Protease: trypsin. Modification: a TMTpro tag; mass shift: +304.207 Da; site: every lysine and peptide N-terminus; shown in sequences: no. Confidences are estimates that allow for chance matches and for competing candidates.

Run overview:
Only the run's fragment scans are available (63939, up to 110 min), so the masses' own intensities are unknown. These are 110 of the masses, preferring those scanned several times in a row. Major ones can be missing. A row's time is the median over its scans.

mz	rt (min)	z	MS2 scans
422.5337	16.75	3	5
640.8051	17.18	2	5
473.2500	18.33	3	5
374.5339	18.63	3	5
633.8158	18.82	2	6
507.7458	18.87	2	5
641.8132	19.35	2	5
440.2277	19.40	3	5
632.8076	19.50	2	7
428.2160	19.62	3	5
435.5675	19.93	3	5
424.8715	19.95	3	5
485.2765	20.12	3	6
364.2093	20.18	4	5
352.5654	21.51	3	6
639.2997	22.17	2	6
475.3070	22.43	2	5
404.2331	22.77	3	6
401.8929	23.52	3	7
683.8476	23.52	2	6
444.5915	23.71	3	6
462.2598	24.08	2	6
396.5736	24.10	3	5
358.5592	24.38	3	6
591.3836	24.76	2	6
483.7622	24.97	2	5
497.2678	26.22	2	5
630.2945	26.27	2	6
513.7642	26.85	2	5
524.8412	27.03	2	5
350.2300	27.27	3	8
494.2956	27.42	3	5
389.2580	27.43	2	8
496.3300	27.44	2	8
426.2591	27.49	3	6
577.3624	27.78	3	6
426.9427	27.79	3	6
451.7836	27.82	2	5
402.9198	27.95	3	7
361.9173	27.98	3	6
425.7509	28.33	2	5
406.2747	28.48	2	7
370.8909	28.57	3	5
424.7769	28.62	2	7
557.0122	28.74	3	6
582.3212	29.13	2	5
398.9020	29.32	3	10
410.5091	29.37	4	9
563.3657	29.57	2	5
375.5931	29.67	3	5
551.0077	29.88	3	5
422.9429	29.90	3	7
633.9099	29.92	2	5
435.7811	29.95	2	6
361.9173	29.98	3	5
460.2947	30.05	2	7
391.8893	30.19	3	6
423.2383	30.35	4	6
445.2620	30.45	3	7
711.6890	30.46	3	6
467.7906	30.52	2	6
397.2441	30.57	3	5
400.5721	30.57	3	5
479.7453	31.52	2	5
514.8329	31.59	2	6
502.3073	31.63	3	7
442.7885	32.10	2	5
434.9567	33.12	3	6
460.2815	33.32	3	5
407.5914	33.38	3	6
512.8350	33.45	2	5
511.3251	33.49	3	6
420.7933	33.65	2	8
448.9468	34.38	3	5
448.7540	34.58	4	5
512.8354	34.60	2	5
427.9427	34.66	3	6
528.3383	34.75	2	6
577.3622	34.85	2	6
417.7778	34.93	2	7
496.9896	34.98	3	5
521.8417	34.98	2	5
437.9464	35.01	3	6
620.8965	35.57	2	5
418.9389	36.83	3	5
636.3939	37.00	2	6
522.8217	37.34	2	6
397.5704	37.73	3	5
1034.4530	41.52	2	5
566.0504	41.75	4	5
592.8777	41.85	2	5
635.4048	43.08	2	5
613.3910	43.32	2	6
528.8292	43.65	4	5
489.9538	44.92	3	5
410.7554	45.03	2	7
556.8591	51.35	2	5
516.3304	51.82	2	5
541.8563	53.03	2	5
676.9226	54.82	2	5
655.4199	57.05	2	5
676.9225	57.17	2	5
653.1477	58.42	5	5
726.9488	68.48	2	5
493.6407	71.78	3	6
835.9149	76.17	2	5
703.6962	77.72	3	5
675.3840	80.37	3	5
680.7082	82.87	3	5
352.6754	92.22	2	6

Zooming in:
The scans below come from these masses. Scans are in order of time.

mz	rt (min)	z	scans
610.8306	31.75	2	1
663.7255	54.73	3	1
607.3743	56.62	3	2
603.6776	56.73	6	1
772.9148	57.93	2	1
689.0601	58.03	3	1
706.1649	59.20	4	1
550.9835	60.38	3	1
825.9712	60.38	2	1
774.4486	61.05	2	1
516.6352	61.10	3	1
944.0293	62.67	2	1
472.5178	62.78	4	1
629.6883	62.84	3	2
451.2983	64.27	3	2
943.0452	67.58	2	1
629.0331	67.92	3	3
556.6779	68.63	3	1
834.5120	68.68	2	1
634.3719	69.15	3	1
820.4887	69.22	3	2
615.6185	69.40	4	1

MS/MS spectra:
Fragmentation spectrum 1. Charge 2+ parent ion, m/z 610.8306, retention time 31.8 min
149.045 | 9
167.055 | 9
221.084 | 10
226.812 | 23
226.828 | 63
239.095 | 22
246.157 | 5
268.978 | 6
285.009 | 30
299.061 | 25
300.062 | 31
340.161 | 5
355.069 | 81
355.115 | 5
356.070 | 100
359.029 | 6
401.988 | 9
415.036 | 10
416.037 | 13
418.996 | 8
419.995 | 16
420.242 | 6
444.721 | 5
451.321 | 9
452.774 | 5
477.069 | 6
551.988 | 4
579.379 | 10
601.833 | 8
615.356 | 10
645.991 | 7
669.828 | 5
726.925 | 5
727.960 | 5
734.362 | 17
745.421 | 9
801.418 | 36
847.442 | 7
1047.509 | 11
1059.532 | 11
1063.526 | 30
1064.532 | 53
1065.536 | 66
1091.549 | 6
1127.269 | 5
Putative peptide: DGEQLAQR
ID confidence: 0.60
Next best: -
Matched peaks: 801.418 = y7 | 734.362 = b4 | 615.356 = y5 | 601.833 = parent-H2O++ | 847.442 = b5 | 420.242 = b1

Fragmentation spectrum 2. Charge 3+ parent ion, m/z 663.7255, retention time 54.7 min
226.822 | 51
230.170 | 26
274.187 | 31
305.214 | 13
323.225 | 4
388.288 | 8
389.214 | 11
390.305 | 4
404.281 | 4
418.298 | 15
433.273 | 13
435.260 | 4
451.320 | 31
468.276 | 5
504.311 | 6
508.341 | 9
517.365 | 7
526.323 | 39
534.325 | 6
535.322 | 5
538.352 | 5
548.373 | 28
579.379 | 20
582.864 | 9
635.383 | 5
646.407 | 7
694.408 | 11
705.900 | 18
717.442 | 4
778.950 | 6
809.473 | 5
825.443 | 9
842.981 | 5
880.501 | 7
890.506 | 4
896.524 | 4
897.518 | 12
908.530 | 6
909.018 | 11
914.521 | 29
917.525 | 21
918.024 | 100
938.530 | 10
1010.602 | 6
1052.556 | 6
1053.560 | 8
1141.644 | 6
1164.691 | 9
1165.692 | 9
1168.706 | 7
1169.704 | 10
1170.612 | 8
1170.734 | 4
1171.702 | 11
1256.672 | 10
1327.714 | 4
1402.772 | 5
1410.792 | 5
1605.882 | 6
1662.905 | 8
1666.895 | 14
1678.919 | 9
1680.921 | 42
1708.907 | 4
Putative peptide: QAKDIMDAGK
ID confidence: 0.99
Next best: -
Matched peaks: 526.323 = b4++ | 451.320 = y1 | 579.379 = y3 | 705.900 = b7++ | 305.214 = cleaved tag | 433.273 = b1 | 694.408 = y4 | 938.530 = y6 | 825.443 = y5 | 582.864 = b5++ | 508.341 = y2 | 1053.560 = y7 | 778.950 = y9++ | 504.311 = b2 | 1410.792 = b7

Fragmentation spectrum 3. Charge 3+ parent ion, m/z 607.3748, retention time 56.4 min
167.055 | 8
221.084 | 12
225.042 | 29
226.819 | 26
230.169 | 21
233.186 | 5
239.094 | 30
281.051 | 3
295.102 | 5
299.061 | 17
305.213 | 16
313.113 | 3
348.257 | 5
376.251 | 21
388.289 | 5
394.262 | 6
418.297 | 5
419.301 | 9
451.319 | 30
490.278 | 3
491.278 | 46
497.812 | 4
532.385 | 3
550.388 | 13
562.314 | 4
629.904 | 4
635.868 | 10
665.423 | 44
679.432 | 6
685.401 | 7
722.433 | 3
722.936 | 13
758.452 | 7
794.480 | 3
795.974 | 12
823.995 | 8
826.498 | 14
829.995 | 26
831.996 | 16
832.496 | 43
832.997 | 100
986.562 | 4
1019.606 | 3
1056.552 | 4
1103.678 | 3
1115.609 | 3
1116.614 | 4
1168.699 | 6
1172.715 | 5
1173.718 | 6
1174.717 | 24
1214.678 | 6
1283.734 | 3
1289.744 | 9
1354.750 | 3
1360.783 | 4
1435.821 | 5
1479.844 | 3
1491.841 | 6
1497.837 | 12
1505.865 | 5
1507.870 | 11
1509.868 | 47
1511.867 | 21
Putative peptide: AN(deam)AKFEVK
ID confidence: 0.99
Next best: -
Matched peaks: 491.278 = b2 | 665.423 = y6++ | 451.319 = y1 | 376.251 = b1 | 305.213 = cleaved tag | 826.498 = y4 | 722.936 = y7++ | 550.388 = y2 | 635.868 = b6++ | 685.401 = b7++ | 679.432 = y3 | 348.257 = a1 | 562.314 = b3 | 629.904 = y5++ | 497.812 = b4++

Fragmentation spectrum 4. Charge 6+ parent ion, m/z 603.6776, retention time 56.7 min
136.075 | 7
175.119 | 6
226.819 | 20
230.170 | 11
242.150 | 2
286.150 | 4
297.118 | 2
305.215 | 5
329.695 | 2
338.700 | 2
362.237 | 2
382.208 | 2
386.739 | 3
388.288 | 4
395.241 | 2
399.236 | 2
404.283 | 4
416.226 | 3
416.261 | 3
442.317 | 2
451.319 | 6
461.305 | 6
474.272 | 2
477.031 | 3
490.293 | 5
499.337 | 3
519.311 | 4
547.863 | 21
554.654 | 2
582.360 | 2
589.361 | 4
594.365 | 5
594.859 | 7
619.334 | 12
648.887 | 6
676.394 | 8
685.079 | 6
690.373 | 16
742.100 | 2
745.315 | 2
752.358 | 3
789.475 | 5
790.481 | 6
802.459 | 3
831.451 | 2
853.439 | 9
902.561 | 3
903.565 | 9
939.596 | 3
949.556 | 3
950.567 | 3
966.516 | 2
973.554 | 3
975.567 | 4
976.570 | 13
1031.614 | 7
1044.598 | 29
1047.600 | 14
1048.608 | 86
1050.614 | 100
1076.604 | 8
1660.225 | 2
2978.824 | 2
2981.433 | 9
Putative peptide: ANEAYLQGQLGNPKGEDQPNKK selected as M+1
ID confidence: 0.98
Next best: -
Matched peaks: 547.863 = y4++ | 690.373 = b4 | 619.334 = b3 | 853.439 = b5 | 136.075 = imm(Y) | 685.079 = y10+++ | 451.319 = y1 | 305.215 = cleaved tag | 490.293 = b2 | 499.337 = y3++ | 442.317 = y2++ | 966.516 = b6 | 742.100 = y12+++

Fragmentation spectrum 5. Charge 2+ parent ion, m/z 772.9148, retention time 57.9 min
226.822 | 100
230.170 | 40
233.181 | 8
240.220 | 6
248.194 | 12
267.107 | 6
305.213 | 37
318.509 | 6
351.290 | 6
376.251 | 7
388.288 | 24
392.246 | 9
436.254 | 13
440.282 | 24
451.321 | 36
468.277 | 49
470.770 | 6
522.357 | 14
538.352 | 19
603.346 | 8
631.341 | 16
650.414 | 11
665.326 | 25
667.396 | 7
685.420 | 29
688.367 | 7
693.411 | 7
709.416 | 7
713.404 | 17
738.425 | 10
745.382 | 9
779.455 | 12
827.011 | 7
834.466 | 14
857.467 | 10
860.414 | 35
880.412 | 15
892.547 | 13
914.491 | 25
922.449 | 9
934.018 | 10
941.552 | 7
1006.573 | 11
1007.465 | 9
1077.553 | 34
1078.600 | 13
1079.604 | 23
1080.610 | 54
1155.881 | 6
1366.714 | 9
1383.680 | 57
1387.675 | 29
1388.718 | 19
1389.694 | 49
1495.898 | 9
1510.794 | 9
Putative peptide: YYGGDFSK
ID confidence: 0.99
Next best: -
Matched peaks: 468.277 = b1 | 305.213 = cleaved tag | 451.321 = y1 | 860.414 = b5 | 1077.553 = y7 | 685.420 = y3 | 914.491 = y6 | 440.282 = a1 | 538.352 = y2 | 631.341 = b2 | 857.467 = y5 | 745.382 = b4 | 603.346 = a2 | 688.367 = b3
Likely co-fragmented peptide: MNDSQLKLEQAK, charge 3, m/z 773.12; its peaks: 522.357 = y2 | 650.414 = y3 | 665.326 = b3 | 779.455 = y4 | 880.412 = b5 | 892.547 = y5

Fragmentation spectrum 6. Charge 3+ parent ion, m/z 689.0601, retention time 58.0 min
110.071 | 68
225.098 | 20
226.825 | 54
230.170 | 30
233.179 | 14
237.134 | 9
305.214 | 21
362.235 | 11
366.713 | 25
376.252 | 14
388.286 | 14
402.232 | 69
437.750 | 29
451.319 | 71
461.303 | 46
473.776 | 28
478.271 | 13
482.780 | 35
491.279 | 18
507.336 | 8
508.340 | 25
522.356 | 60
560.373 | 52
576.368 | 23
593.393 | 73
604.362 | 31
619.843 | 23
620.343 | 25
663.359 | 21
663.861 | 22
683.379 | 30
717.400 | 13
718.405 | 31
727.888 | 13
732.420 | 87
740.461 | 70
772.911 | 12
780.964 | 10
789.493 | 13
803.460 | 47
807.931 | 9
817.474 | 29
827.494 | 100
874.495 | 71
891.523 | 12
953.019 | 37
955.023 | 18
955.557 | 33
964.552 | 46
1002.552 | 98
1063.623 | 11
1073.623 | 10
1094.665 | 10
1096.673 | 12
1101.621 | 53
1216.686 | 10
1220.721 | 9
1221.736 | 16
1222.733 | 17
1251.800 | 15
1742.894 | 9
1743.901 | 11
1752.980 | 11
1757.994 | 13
Putative peptide: GVVGDAAQVHSFAAK
ID confidence: 0.99
Next best: -
Matched peaks: 827.494 = y5 | 1002.552 = b8 | 732.420 = b5 | 593.393 = y3 | 451.319 = y1 | 874.495 = b7 | 740.461 = y4 | 110.071 = imm(H) | 522.356 = y2 | 1101.621 = b9 | 560.373 = b3 | 803.460 = b6 | 964.552 = y6 | 461.303 = b2 | 482.780 = y6++ | 683.379 = parent-NH3+++ | 473.776 = y6-H2O++ | 620.343 = b10++ isotope | 576.368 = y3-NH3 | 619.843 = b10++ | 663.861 = b11++ isotope | 663.359 = b11++ | 305.214 = cleaved tag | 225.098 = HS internal | 727.888 = b12-H2O++ | 1063.623 = y7 | 362.235 = b1 | 1073.623 = a9 | 237.134 = VH internal | 807.931 = b14++

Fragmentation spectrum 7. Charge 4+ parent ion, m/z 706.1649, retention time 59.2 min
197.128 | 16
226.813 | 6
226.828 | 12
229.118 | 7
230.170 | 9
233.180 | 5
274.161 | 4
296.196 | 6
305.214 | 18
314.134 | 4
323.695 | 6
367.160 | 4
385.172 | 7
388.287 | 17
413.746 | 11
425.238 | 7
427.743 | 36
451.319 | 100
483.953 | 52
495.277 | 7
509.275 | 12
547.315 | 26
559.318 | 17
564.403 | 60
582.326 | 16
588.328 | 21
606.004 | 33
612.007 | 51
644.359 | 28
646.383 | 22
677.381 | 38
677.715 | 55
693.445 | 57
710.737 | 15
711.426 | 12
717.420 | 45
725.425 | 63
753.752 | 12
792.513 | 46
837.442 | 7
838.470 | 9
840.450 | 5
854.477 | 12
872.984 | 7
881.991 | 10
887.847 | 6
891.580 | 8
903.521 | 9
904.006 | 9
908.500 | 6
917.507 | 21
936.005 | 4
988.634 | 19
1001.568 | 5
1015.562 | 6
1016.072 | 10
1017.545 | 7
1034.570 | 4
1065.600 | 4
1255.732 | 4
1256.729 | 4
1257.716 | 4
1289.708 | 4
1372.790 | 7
Putative peptide: NQVAHYKPESAPVVEIK
ID confidence: 0.99
Next best: -
Matched peaks: 451.319 = y1 | 725.425 = b7++ | 564.403 = y2 | 693.445 = y3 | 677.715 = b13+++ isotope | 483.953 = b7+++ | 612.007 = b11+++ | 792.513 = y4 | 717.420 = b4 | 677.381 = b13+++ | 427.743 = b5++ | 644.359 = b12+++ | 547.315 = b2 | 646.383 = b3 | 588.328 = b10+++ | 917.507 = b11++ | 988.634 = y6 | 305.214 = cleaved tag | 559.318 = b9+++ | 197.128 = PV internal | 854.477 = b5 | 509.275 = b6++ | 1016.072 = b13++ isotope | 881.991 = b10++ | 838.470 = b9++ | 891.580 = y5 | 229.118 = VE internal | 1017.545 = b6 | 425.238 = PVVE internal | 872.984 = b10-H2O++ | 1372.790 = y10 | 385.172 = PESA internal | 908.500 = b11-H2O++ | 1015.562 = b13++ | 296.196 = PVV internal | 314.134 = PES internal

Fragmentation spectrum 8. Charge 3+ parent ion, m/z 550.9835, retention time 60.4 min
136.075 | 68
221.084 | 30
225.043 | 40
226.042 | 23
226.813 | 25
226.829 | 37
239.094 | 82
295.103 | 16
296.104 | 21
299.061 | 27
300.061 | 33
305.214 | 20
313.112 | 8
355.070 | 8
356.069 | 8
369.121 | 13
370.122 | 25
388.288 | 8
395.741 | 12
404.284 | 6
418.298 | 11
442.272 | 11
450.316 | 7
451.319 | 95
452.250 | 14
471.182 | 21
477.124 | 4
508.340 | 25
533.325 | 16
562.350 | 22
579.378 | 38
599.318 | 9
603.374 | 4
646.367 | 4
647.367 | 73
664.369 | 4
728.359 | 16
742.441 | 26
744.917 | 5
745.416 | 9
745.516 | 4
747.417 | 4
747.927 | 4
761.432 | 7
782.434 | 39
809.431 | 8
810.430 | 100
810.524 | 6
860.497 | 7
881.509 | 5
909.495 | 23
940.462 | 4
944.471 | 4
Putative peptide: LDGGYVYQK
ID confidence: 0.99
Next best: -
Matched peaks: 810.430 = b5 | 451.319 = y1 | 647.367 = b4 | 136.075 = imm(Y) | 782.434 = a5 | 579.378 = y2 | 742.441 = y3 | 909.495 = b6 | 562.350 = a3 | 305.214 = cleaved tag | 533.325 = b2 | 418.298 = b1 | 881.509 = a6

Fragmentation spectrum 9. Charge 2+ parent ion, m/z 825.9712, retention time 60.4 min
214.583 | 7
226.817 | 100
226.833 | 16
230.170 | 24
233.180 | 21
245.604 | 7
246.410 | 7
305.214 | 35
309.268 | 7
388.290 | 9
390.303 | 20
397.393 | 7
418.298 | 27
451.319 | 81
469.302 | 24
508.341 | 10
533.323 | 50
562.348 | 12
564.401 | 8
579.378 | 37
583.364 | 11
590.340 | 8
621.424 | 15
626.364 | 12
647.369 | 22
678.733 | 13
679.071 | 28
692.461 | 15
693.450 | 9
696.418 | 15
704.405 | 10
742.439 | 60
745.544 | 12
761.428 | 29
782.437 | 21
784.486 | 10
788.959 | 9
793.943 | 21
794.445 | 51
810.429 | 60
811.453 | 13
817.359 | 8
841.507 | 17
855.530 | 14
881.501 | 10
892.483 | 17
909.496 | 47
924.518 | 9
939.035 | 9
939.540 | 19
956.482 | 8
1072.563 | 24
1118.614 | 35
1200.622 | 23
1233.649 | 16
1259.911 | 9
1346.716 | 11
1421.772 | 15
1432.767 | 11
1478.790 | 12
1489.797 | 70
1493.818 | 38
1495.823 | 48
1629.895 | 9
Same neutral mass as scan 8, at another charge and at about the same time. The peaks in common include that scan's b1, b2, b4, b5, b6, y1, y2 and y3.
Putative peptide: LDGGYVYQK
ID confidence: 0.99
Next best: -
Matched peaks: 451.319 = y1 | 810.429 = b5 | 742.439 = y3 | 533.323 = b2 | 909.496 = b6 | 579.378 = y2 | 305.214 = cleaved tag | 1118.614 = y7 | 418.298 = b1 | 1072.563 = b7 | 1200.622 = b8 | 647.369 = b4 | 782.437 = a5 | 390.303 = a1 | 841.507 = y4 | 1233.649 = y8 | 562.348 = a3 | 881.501 = a6 | 590.340 = b3

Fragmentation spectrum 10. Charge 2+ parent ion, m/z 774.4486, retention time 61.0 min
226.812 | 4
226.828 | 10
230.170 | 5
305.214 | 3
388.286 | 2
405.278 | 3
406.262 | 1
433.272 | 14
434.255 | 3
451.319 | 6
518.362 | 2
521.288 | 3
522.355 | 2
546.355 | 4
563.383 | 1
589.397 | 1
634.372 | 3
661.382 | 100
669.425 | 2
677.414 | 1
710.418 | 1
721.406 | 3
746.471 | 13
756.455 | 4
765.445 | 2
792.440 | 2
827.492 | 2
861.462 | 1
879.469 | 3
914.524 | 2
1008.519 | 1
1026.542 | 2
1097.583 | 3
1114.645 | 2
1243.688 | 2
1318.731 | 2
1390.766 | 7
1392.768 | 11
Putative peptide: ESLSASFAK
ID confidence: 0.99
Next best: -
Matched peaks: 451.319 = y1 | 756.455 = y4 | 305.214 = cleaved tag | 434.255 = b1 | 721.406 = b4 | 634.372 = b3 | 1097.583 = b8 | 879.469 = b6 | 521.288 = b2 | 792.440 = b5 | 914.524 = y6 | 522.355 = y2 | 669.425 = y3 | 1114.645 = y8 | 765.445 = parent-H2O++ | 1026.542 = b7 | 827.492 = y5 | 861.462 = b6-H2O | 406.262 = a1

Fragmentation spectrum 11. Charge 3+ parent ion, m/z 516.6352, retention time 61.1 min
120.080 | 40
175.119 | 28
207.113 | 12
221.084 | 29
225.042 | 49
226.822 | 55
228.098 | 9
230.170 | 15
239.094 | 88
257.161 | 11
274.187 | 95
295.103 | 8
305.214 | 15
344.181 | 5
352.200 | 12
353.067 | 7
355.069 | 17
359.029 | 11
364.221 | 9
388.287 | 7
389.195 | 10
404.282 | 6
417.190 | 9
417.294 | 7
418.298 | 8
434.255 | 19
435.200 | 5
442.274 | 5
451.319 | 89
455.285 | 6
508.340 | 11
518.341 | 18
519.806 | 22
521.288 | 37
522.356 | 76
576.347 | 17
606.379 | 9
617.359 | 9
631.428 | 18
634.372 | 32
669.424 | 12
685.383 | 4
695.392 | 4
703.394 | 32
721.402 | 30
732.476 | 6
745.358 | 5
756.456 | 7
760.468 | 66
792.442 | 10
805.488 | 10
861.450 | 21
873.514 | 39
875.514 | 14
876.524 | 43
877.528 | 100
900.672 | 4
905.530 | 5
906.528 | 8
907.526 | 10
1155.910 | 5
Same neutral mass as scan 10, in a different charge state and at about the same time. Shared peaks include that scan's b2, b3, b4, b5, y1, y2, y3 and y4.
Putative peptide: ESLSASFAK
ID confidence: 0.99
Next best: -
Matched peaks: 451.319 = y1 | 522.356 = y2 | 120.080 = imm(F) | 521.288 = b2 | 703.394 = b4-H2O | 634.372 = b3 | 721.402 = b4 | 434.255 = b1 | 305.214 = cleaved tag | 669.424 = y3 | 792.442 = b5 | 606.379 = a3 | 756.456 = y4

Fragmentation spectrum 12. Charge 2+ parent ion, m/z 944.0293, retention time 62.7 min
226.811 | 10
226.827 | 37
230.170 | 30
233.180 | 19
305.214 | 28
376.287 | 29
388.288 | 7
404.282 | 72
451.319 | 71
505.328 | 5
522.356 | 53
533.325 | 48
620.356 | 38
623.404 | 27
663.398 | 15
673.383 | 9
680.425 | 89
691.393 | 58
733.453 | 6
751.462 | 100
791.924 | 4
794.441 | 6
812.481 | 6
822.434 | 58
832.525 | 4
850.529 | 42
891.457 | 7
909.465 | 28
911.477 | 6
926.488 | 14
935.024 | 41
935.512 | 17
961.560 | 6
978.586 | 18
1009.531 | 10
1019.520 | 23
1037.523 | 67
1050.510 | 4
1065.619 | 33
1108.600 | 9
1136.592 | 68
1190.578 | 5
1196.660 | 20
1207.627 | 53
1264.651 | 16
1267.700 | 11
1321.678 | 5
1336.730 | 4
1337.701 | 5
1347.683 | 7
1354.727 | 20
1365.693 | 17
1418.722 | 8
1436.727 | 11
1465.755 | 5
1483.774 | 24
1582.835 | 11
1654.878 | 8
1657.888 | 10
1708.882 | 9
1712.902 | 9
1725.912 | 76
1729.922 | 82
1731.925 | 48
Putative peptide: VESAMSQVAGTAK
ID confidence: 0.99
Next best: -
Matched peaks: 751.462 = y5 | 680.425 = y4 | 404.282 = b1 | 451.319 = y1 | 1136.592 = b8 | 1037.523 = b7 | 822.434 = b5 | 691.393 = b4 | 1207.627 = b9 | 522.356 = y2 | 533.325 = b2 | 850.529 = y6 | 935.024 = parent-H2O++ | 620.356 = b3 | 1065.619 = y8 | 376.287 = a1 | 909.465 = b6 | 305.214 = cleaved tag | 623.404 = y3 | 1483.774 = y12 | 1019.520 = b7-H2O | 1196.660 = y9 | 1354.727 = y11 | 978.586 = y7 | 1365.693 = b11 | 935.512 = parent-NH3++ | 1264.651 = b10 | 663.398 = y4-NH3 | 1267.700 = y10 | 1436.727 = b12 | 1009.531 = a7 | 673.383 = b4-H2O | 1108.600 = a8 | 1418.722 = b12-H2O | 891.457 = b6-H2O | 1347.683 = b11-H2O | 733.453 = y5-H2O | 961.560 = y7-NH3 | 794.441 = a5 | 1337.701 = y11-NH3 | 505.328 = a2 | 1465.755 = y12-H2O | 1336.730 = y11-H2O | 832.525 = y6-H2O

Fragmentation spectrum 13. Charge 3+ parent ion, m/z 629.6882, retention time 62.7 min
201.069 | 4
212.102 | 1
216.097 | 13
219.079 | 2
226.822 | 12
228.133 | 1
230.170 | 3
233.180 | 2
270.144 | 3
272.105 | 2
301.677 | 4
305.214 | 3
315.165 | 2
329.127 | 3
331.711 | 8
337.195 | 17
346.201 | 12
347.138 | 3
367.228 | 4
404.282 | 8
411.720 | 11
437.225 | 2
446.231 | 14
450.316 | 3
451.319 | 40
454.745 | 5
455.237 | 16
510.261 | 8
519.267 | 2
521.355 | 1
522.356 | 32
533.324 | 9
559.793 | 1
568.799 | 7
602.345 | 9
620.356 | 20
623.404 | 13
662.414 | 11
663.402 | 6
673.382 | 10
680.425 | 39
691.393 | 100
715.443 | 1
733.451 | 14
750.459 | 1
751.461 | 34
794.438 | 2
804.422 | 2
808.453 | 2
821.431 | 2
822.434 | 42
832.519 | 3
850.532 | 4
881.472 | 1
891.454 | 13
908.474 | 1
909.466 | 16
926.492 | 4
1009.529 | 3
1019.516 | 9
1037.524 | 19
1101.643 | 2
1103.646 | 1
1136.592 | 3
Same neutral mass as scan 12, in a different charge state and at about the same time. Shared peaks include scan 12's b7, b8, y1, y2, y3, y4, y5 and y6.
Putative peptide: VESAMSQVAGTAK
ID confidence: 0.99
Next best: -
Matched peaks: 691.393 = b4 | 822.434 = b5 | 451.319 = y1 | 680.425 = y4 | 751.461 = y5 | 522.356 = y2 | 620.356 = b3 | 1037.524 = b7 | 909.466 = b6 | 733.451 = y5-H2O | 216.097 = SQ internal | 623.404 = y3 | 891.454 = b6-H2O | 662.414 = y4-H2O | 673.382 = b4-H2O | 1019.516 = b7-H2O | 602.345 = b3-H2O | 533.324 = b2 | 404.282 = b1 | 331.711 = y4-H2O++ | 663.402 = y4-NH3 | 367.228 = y5-H2O++ | 850.532 = y6 | 201.069 = MS-H2O internal | 1009.529 = a7 | 1136.592 = b8 | 832.519 = y6-H2O | 305.214 = cleaved tag | 347.138 = MSQ internal | 329.127 = MSQ-H2O internal | 219.079 = MS internal | 794.438 = a5 | 315.165 = SQV internal | 804.422 = b5-H2O | 228.133 = QV internal | 881.472 = a6

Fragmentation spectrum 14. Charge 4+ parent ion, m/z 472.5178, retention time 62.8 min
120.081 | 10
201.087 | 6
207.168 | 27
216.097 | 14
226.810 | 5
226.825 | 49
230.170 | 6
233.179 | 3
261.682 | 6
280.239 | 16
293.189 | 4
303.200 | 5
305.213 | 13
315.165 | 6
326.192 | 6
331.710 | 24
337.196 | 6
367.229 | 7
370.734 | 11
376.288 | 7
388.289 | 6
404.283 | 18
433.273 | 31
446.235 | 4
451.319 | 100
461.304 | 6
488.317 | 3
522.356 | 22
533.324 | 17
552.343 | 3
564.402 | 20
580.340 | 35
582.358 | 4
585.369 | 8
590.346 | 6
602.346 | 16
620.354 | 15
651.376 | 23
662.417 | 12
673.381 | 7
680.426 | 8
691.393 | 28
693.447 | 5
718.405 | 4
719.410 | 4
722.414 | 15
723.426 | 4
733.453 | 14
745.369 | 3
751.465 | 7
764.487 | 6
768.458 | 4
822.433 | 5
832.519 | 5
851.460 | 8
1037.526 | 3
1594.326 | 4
Same neutral mass as scan 13, at another charge and at about the same time. The peaks in common include scan 13's b3, b4, b5, b7, y1, y2, y4 and y5.
Putative peptide: VESAMSQVAGTAK
ID confidence: 0.99
Next best: -
Matched peaks: 451.319 = y1 | 691.393 = b4 | 331.710 = y4-H2O++ | 522.356 = y2 | 404.283 = b1 | 533.324 = b2 | 602.346 = b3-H2O | 620.354 = b3 | 733.453 = y5-H2O | 216.097 = SQ internal | 305.213 = cleaved tag | 662.417 = y4-H2O | 680.426 = y4 | 751.465 = y5 | 376.288 = a1 | 367.229 = y5-H2O++ | 673.381 = b4-H2O | 261.682 = y2++ | 315.165 = SQV internal | 303.200 = y3-H2O++ | 832.519 = y6-H2O | 822.433 = b5 | 1037.526 = b7

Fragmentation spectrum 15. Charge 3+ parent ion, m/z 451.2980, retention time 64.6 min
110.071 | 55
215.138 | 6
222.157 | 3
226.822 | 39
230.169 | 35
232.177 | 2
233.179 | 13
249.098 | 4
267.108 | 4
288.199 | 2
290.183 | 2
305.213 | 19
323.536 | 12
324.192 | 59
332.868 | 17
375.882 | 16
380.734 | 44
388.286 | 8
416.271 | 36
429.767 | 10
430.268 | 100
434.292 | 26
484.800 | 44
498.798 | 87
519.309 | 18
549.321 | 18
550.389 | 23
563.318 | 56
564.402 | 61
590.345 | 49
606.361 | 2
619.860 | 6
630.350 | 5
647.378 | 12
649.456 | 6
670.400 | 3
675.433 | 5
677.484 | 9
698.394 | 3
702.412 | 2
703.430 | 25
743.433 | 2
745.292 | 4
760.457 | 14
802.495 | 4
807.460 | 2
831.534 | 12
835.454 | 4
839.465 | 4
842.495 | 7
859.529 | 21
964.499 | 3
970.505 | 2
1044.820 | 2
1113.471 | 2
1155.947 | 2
Putative peptide: DVAIVVK
ID confidence: 0.85
Next best: -
Matched peaks: 590.345 = b3 | 434.292 = y1-NH3 | 703.430 = b4 | 550.389 = y2 | 305.213 = cleaved tag | 519.309 = b2 | 649.456 = y3 | 675.433 = a4 | 802.495 = b5
Likely co-fragmented peptide: RADLVHEILK, charge 4, m/z 451.28; its peaks: 564.402 = y2 | 647.378 = b3 | 677.484 = y3 | 760.457 = b4 | 859.529 = b5

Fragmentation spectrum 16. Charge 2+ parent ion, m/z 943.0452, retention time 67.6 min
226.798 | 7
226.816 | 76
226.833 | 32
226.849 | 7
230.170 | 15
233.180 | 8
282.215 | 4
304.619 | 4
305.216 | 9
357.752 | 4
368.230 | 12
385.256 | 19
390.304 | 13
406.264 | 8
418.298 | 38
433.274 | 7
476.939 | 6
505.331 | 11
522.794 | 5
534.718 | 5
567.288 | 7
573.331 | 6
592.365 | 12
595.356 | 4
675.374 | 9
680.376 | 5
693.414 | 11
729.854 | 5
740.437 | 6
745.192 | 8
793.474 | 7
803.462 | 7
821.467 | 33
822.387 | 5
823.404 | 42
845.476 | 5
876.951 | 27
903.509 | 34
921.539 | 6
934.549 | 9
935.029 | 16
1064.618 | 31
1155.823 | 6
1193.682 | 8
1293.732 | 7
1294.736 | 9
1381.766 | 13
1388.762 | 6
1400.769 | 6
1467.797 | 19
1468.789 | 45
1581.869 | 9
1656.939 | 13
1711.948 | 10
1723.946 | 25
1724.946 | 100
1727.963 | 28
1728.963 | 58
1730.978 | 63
Putative peptide: LSSTQPNLQNIPIR
ID confidence: 0.99
Next best: -
Matched peaks: 418.298 = b1 | 821.467 = b5 | 1064.618 = y9 | 1467.797 = y13 | 385.256 = y3 | 390.304 = a1 | 592.365 = b3 | 368.230 = y3-NH3 | 505.331 = b2 | 693.414 = b4 | 1294.736 = y11 isotope | 305.216 = cleaved tag | 567.288 = PNLQN internal | 803.462 = b5-H2O | 1293.732 = y11 | 793.474 = a5 | 740.437 = y6 | 680.376 = PNLQNI internal | 595.356 = y5-NH3

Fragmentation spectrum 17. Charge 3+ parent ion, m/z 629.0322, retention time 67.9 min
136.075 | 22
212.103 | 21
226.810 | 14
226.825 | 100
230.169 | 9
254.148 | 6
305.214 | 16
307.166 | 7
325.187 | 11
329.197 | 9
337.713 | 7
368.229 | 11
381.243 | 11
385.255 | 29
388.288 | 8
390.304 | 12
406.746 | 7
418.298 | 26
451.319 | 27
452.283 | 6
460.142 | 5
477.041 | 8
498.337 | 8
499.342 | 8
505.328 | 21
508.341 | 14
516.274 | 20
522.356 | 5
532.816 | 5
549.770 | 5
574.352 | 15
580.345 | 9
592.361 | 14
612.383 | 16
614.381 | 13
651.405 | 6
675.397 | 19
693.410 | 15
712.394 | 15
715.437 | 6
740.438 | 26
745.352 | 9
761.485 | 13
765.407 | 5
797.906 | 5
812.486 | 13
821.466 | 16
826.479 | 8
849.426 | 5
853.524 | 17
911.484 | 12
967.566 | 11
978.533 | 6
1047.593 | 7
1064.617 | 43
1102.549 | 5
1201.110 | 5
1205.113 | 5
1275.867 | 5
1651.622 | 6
Same neutral mass as scan 16, at another charge and at about the same time. The peaks in common include that scan's b1, b2, b3, b4, b5, y3, y6 and y9.
Putative peptide: LSSTQPNLQNIPIR
ID confidence: 0.99
Next best: -
Matched peaks: 1064.617 = y9 | 385.255 = y3 | 418.298 = b1 | 740.438 = y6 | 505.328 = b2 | 675.397 = b4-H2O | 853.524 = y7 | 612.383 = y5 | 821.466 = b5 | 305.214 = cleaved tag | 693.410 = b4 | 574.352 = b3-H2O | 592.361 = b3 | 390.304 = a1 | 967.566 = y8 | 325.187 = PNL internal | 368.229 = y3-NH3 | 498.337 = y4 | 1047.593 = y9-NH3 | 532.816 = y9++

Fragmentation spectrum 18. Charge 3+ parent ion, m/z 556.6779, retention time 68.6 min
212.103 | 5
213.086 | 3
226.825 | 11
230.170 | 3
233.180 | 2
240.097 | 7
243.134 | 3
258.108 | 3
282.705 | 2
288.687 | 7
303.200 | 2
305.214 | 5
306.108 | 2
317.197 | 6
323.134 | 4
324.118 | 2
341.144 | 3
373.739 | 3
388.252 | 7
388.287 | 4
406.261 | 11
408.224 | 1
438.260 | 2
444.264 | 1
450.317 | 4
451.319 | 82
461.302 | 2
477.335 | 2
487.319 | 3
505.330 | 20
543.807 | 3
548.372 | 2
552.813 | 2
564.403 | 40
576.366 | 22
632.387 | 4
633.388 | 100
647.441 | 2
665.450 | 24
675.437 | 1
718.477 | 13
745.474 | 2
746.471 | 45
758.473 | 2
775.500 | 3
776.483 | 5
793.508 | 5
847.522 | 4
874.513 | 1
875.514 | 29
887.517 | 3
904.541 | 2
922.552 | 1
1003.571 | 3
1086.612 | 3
Putative peptide: TVAGLEQTLK
ID confidence: 0.99
Next best: -
Matched peaks: 633.388 = b4 | 451.319 = y1 | 746.471 = b5 | 564.403 = y2 | 875.514 = b6 | 665.450 = y3 | 576.366 = b3 | 505.330 = b2 | 718.477 = a5 | 406.261 = b1 | 240.097 = EQ-H2O internal | 388.252 = y4-H2O++ | 776.483 = y4-NH3 | 305.214 = cleaved tag | 793.508 = y4 | 847.522 = a6 | 1003.571 = b7 | 487.319 = b2-H2O | 775.500 = y4-H2O | 258.108 = EQ internal | 243.134 = LE internal | 1086.612 = b8-H2O | 282.705 = y2++ | 477.335 = a2 | 647.441 = y3-H2O | 904.541 = y5-H2O | 548.372 = a3 | 922.552 = y5

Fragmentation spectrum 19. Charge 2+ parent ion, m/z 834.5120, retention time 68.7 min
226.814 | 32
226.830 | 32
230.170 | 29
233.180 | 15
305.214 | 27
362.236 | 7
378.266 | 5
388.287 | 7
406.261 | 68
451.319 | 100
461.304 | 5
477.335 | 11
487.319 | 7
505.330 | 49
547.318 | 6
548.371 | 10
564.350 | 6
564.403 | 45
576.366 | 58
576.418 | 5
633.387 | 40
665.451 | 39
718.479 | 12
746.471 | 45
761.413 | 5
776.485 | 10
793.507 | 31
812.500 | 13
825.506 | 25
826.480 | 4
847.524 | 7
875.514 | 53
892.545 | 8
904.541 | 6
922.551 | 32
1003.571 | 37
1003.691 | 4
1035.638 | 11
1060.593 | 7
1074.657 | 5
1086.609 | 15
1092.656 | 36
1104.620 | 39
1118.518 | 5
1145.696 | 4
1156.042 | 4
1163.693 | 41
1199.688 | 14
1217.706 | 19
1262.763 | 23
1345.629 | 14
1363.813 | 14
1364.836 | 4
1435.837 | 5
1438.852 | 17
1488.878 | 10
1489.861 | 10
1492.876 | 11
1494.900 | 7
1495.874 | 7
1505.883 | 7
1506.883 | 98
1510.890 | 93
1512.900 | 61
Same neutral mass as scan 18, at another charge and at about the same time. Shared peaks include scan 18's b5, b6, b7, y1, y2, y3, y4 and y5.
Putative peptide: TVAGLEQTLK
ID confidence: 0.99
Next best: -
Matched peaks: 451.319 = y1 | 406.261 = b1 | 576.366 = b3 | 875.514 = b6 | 505.330 = b2 | 746.471 = b5 | 564.403 = y2 | 1163.693 = y8 | 633.387 = b4 | 1104.620 = b8 | 665.451 = y3 | 1003.571 = b7 | 1092.656 = y7 | 922.551 = y5 | 793.507 = y4 | 305.214 = cleaved tag | 825.506 = parent-H2O++ | 1262.763 = y9 | 1217.706 = b9 | 1086.609 = b8-H2O | 1199.688 = b9-H2O | 718.479 = a5 | 477.335 = a2 | 1035.638 = y6 | 776.485 = y4-NH3 | 548.371 = a3 | 487.319 = b2-H2O | 847.524 = a6 | 904.541 = y5-H2O | 378.266 = a1

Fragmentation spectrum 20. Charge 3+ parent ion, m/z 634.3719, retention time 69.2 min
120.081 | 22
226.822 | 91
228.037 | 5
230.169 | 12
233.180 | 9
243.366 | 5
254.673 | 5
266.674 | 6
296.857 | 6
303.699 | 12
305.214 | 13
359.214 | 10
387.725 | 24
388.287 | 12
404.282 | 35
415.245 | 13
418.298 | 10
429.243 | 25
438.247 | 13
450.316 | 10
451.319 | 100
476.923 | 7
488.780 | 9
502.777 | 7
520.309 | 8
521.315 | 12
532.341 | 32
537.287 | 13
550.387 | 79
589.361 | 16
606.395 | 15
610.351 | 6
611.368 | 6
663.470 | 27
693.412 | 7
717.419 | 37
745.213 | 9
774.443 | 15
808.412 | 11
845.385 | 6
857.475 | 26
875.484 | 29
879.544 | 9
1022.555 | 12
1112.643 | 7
Putative peptide: VQGQGTFSELVK
ID confidence: 0.99
Next best: -
Matched peaks: 451.319 = y1 | 550.387 = y2 | 717.419 = b4 | 404.282 = b1 | 532.341 = b2 | 875.484 = b6 | 663.470 = y3 | 857.475 = b6-H2O | 120.081 = imm(F) | 589.361 = b3 | 774.443 = b5 | 305.214 = cleaved tag | 1022.555 = b7 | 879.544 = y5

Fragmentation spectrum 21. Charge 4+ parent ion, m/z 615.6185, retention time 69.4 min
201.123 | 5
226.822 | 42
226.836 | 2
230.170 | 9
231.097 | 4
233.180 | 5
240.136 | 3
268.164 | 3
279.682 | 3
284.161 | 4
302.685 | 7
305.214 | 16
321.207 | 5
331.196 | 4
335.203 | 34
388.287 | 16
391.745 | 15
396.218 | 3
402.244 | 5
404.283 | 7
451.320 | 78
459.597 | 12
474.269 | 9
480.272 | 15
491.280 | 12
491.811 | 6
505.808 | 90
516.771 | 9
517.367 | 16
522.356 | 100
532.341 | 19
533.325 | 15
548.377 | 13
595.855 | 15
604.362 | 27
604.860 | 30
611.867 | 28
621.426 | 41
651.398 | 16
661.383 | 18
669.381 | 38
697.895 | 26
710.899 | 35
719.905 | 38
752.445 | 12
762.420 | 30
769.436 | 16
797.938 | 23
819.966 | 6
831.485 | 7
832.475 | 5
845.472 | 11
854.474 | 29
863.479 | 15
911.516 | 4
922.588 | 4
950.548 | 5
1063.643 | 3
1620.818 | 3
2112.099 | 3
Putative peptide: LDAGEKDTVTSIVAK
ID confidence: 0.99
Next best: -
Matched peaks: 522.356 = y2 | 451.320 = y1 | 621.426 = y3 | 719.905 = b8++ | 669.381 = b7++ | 710.899 = b8-H2O++ | 854.474 = b11-H2O++ | 611.867 = b6++ | 604.362 = b3 | 661.383 = b4 | 305.214 = cleaved tag | 769.436 = b9++ | 533.325 = b2 | 863.479 = b11++ | 819.966 = b10++ | 201.123 = TV internal | 911.516 = b12-NH3++ | 922.588 = y6

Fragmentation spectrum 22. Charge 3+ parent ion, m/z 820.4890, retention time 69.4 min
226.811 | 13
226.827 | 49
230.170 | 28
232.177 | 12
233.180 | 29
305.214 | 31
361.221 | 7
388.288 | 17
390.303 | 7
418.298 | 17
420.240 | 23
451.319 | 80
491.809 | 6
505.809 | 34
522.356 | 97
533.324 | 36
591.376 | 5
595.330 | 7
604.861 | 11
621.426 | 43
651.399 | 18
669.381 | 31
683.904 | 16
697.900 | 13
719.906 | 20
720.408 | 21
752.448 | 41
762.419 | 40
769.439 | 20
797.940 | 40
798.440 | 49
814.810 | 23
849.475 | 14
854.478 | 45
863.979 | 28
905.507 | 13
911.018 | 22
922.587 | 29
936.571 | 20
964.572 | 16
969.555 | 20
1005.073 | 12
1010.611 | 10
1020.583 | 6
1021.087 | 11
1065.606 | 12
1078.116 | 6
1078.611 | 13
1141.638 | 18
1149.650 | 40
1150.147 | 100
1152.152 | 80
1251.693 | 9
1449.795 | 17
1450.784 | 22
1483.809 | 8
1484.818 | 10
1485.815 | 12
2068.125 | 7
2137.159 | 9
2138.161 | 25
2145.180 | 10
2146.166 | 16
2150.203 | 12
The same neutral mass as scan 21, at another charge and at about the same time. The peaks in common include that scan's b2, b7++, b8++, b9++, y1, y2, y3 and y6.
Putative peptide: LDAGEKDTVTSIVAK
ID confidence: 0.99
Next best: -
Matched peaks: 522.356 = y2 | 451.319 = y1 | 854.478 = b11-H2O++ | 621.426 = y3 | 533.324 = b2 | 305.214 = cleaved tag | 669.381 = b7++ | 922.587 = y6 | 814.810 = parent-NH3+++ | 911.018 = b12-H2O++ | 720.408 = b8++ isotope | 969.555 = b13++ | 769.439 = b9++ | 719.906 = b8++ | 418.298 = b1 | 1005.073 = b14++ | 390.303 = a1
Likely co-fragmented peptide: DTGKPTWEALTEAK, charge 3, m/z 820.47; its peaks: 651.399 = y3 | 752.448 = y4 | 936.571 = y6 | 1010.611 = b4 | 1065.606 = y7 | 1251.693 = y8 | 1449.795 = y10

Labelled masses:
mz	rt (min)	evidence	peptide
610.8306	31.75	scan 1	DGEQLAQR (uncertain)
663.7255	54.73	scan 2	QAKDIMDAGK
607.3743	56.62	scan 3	AN(deam)AKFEVK
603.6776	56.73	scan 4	ANEAYLQGQLGNPKGEDQPNKK selected as M+1
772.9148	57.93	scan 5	YYGGDFSK
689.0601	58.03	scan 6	GVVGDAAQVHSFAAK
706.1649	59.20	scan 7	NQVAHYKPESAPVVEIK
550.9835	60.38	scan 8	LDGGYVYQK
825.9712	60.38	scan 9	LDGGYVYQK
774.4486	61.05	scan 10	ESLSASFAK
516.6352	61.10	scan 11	ESLSASFAK
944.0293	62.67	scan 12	VESAMSQVAGTAK
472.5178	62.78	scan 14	VESAMSQVAGTAK
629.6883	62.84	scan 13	VESAMSQVAGTAK
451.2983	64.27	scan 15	DVAIVVK
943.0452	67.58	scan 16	LSSTQPNLQNIPIR
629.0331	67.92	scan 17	LSSTQPNLQNIPIR
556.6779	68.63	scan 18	TVAGLEQTLK
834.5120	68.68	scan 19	TVAGLEQTLK
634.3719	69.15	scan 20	VQGQGTFSELVK
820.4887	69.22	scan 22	LDAGEKDTVTSIVAK
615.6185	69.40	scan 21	LDAGEKDTVTSIVAK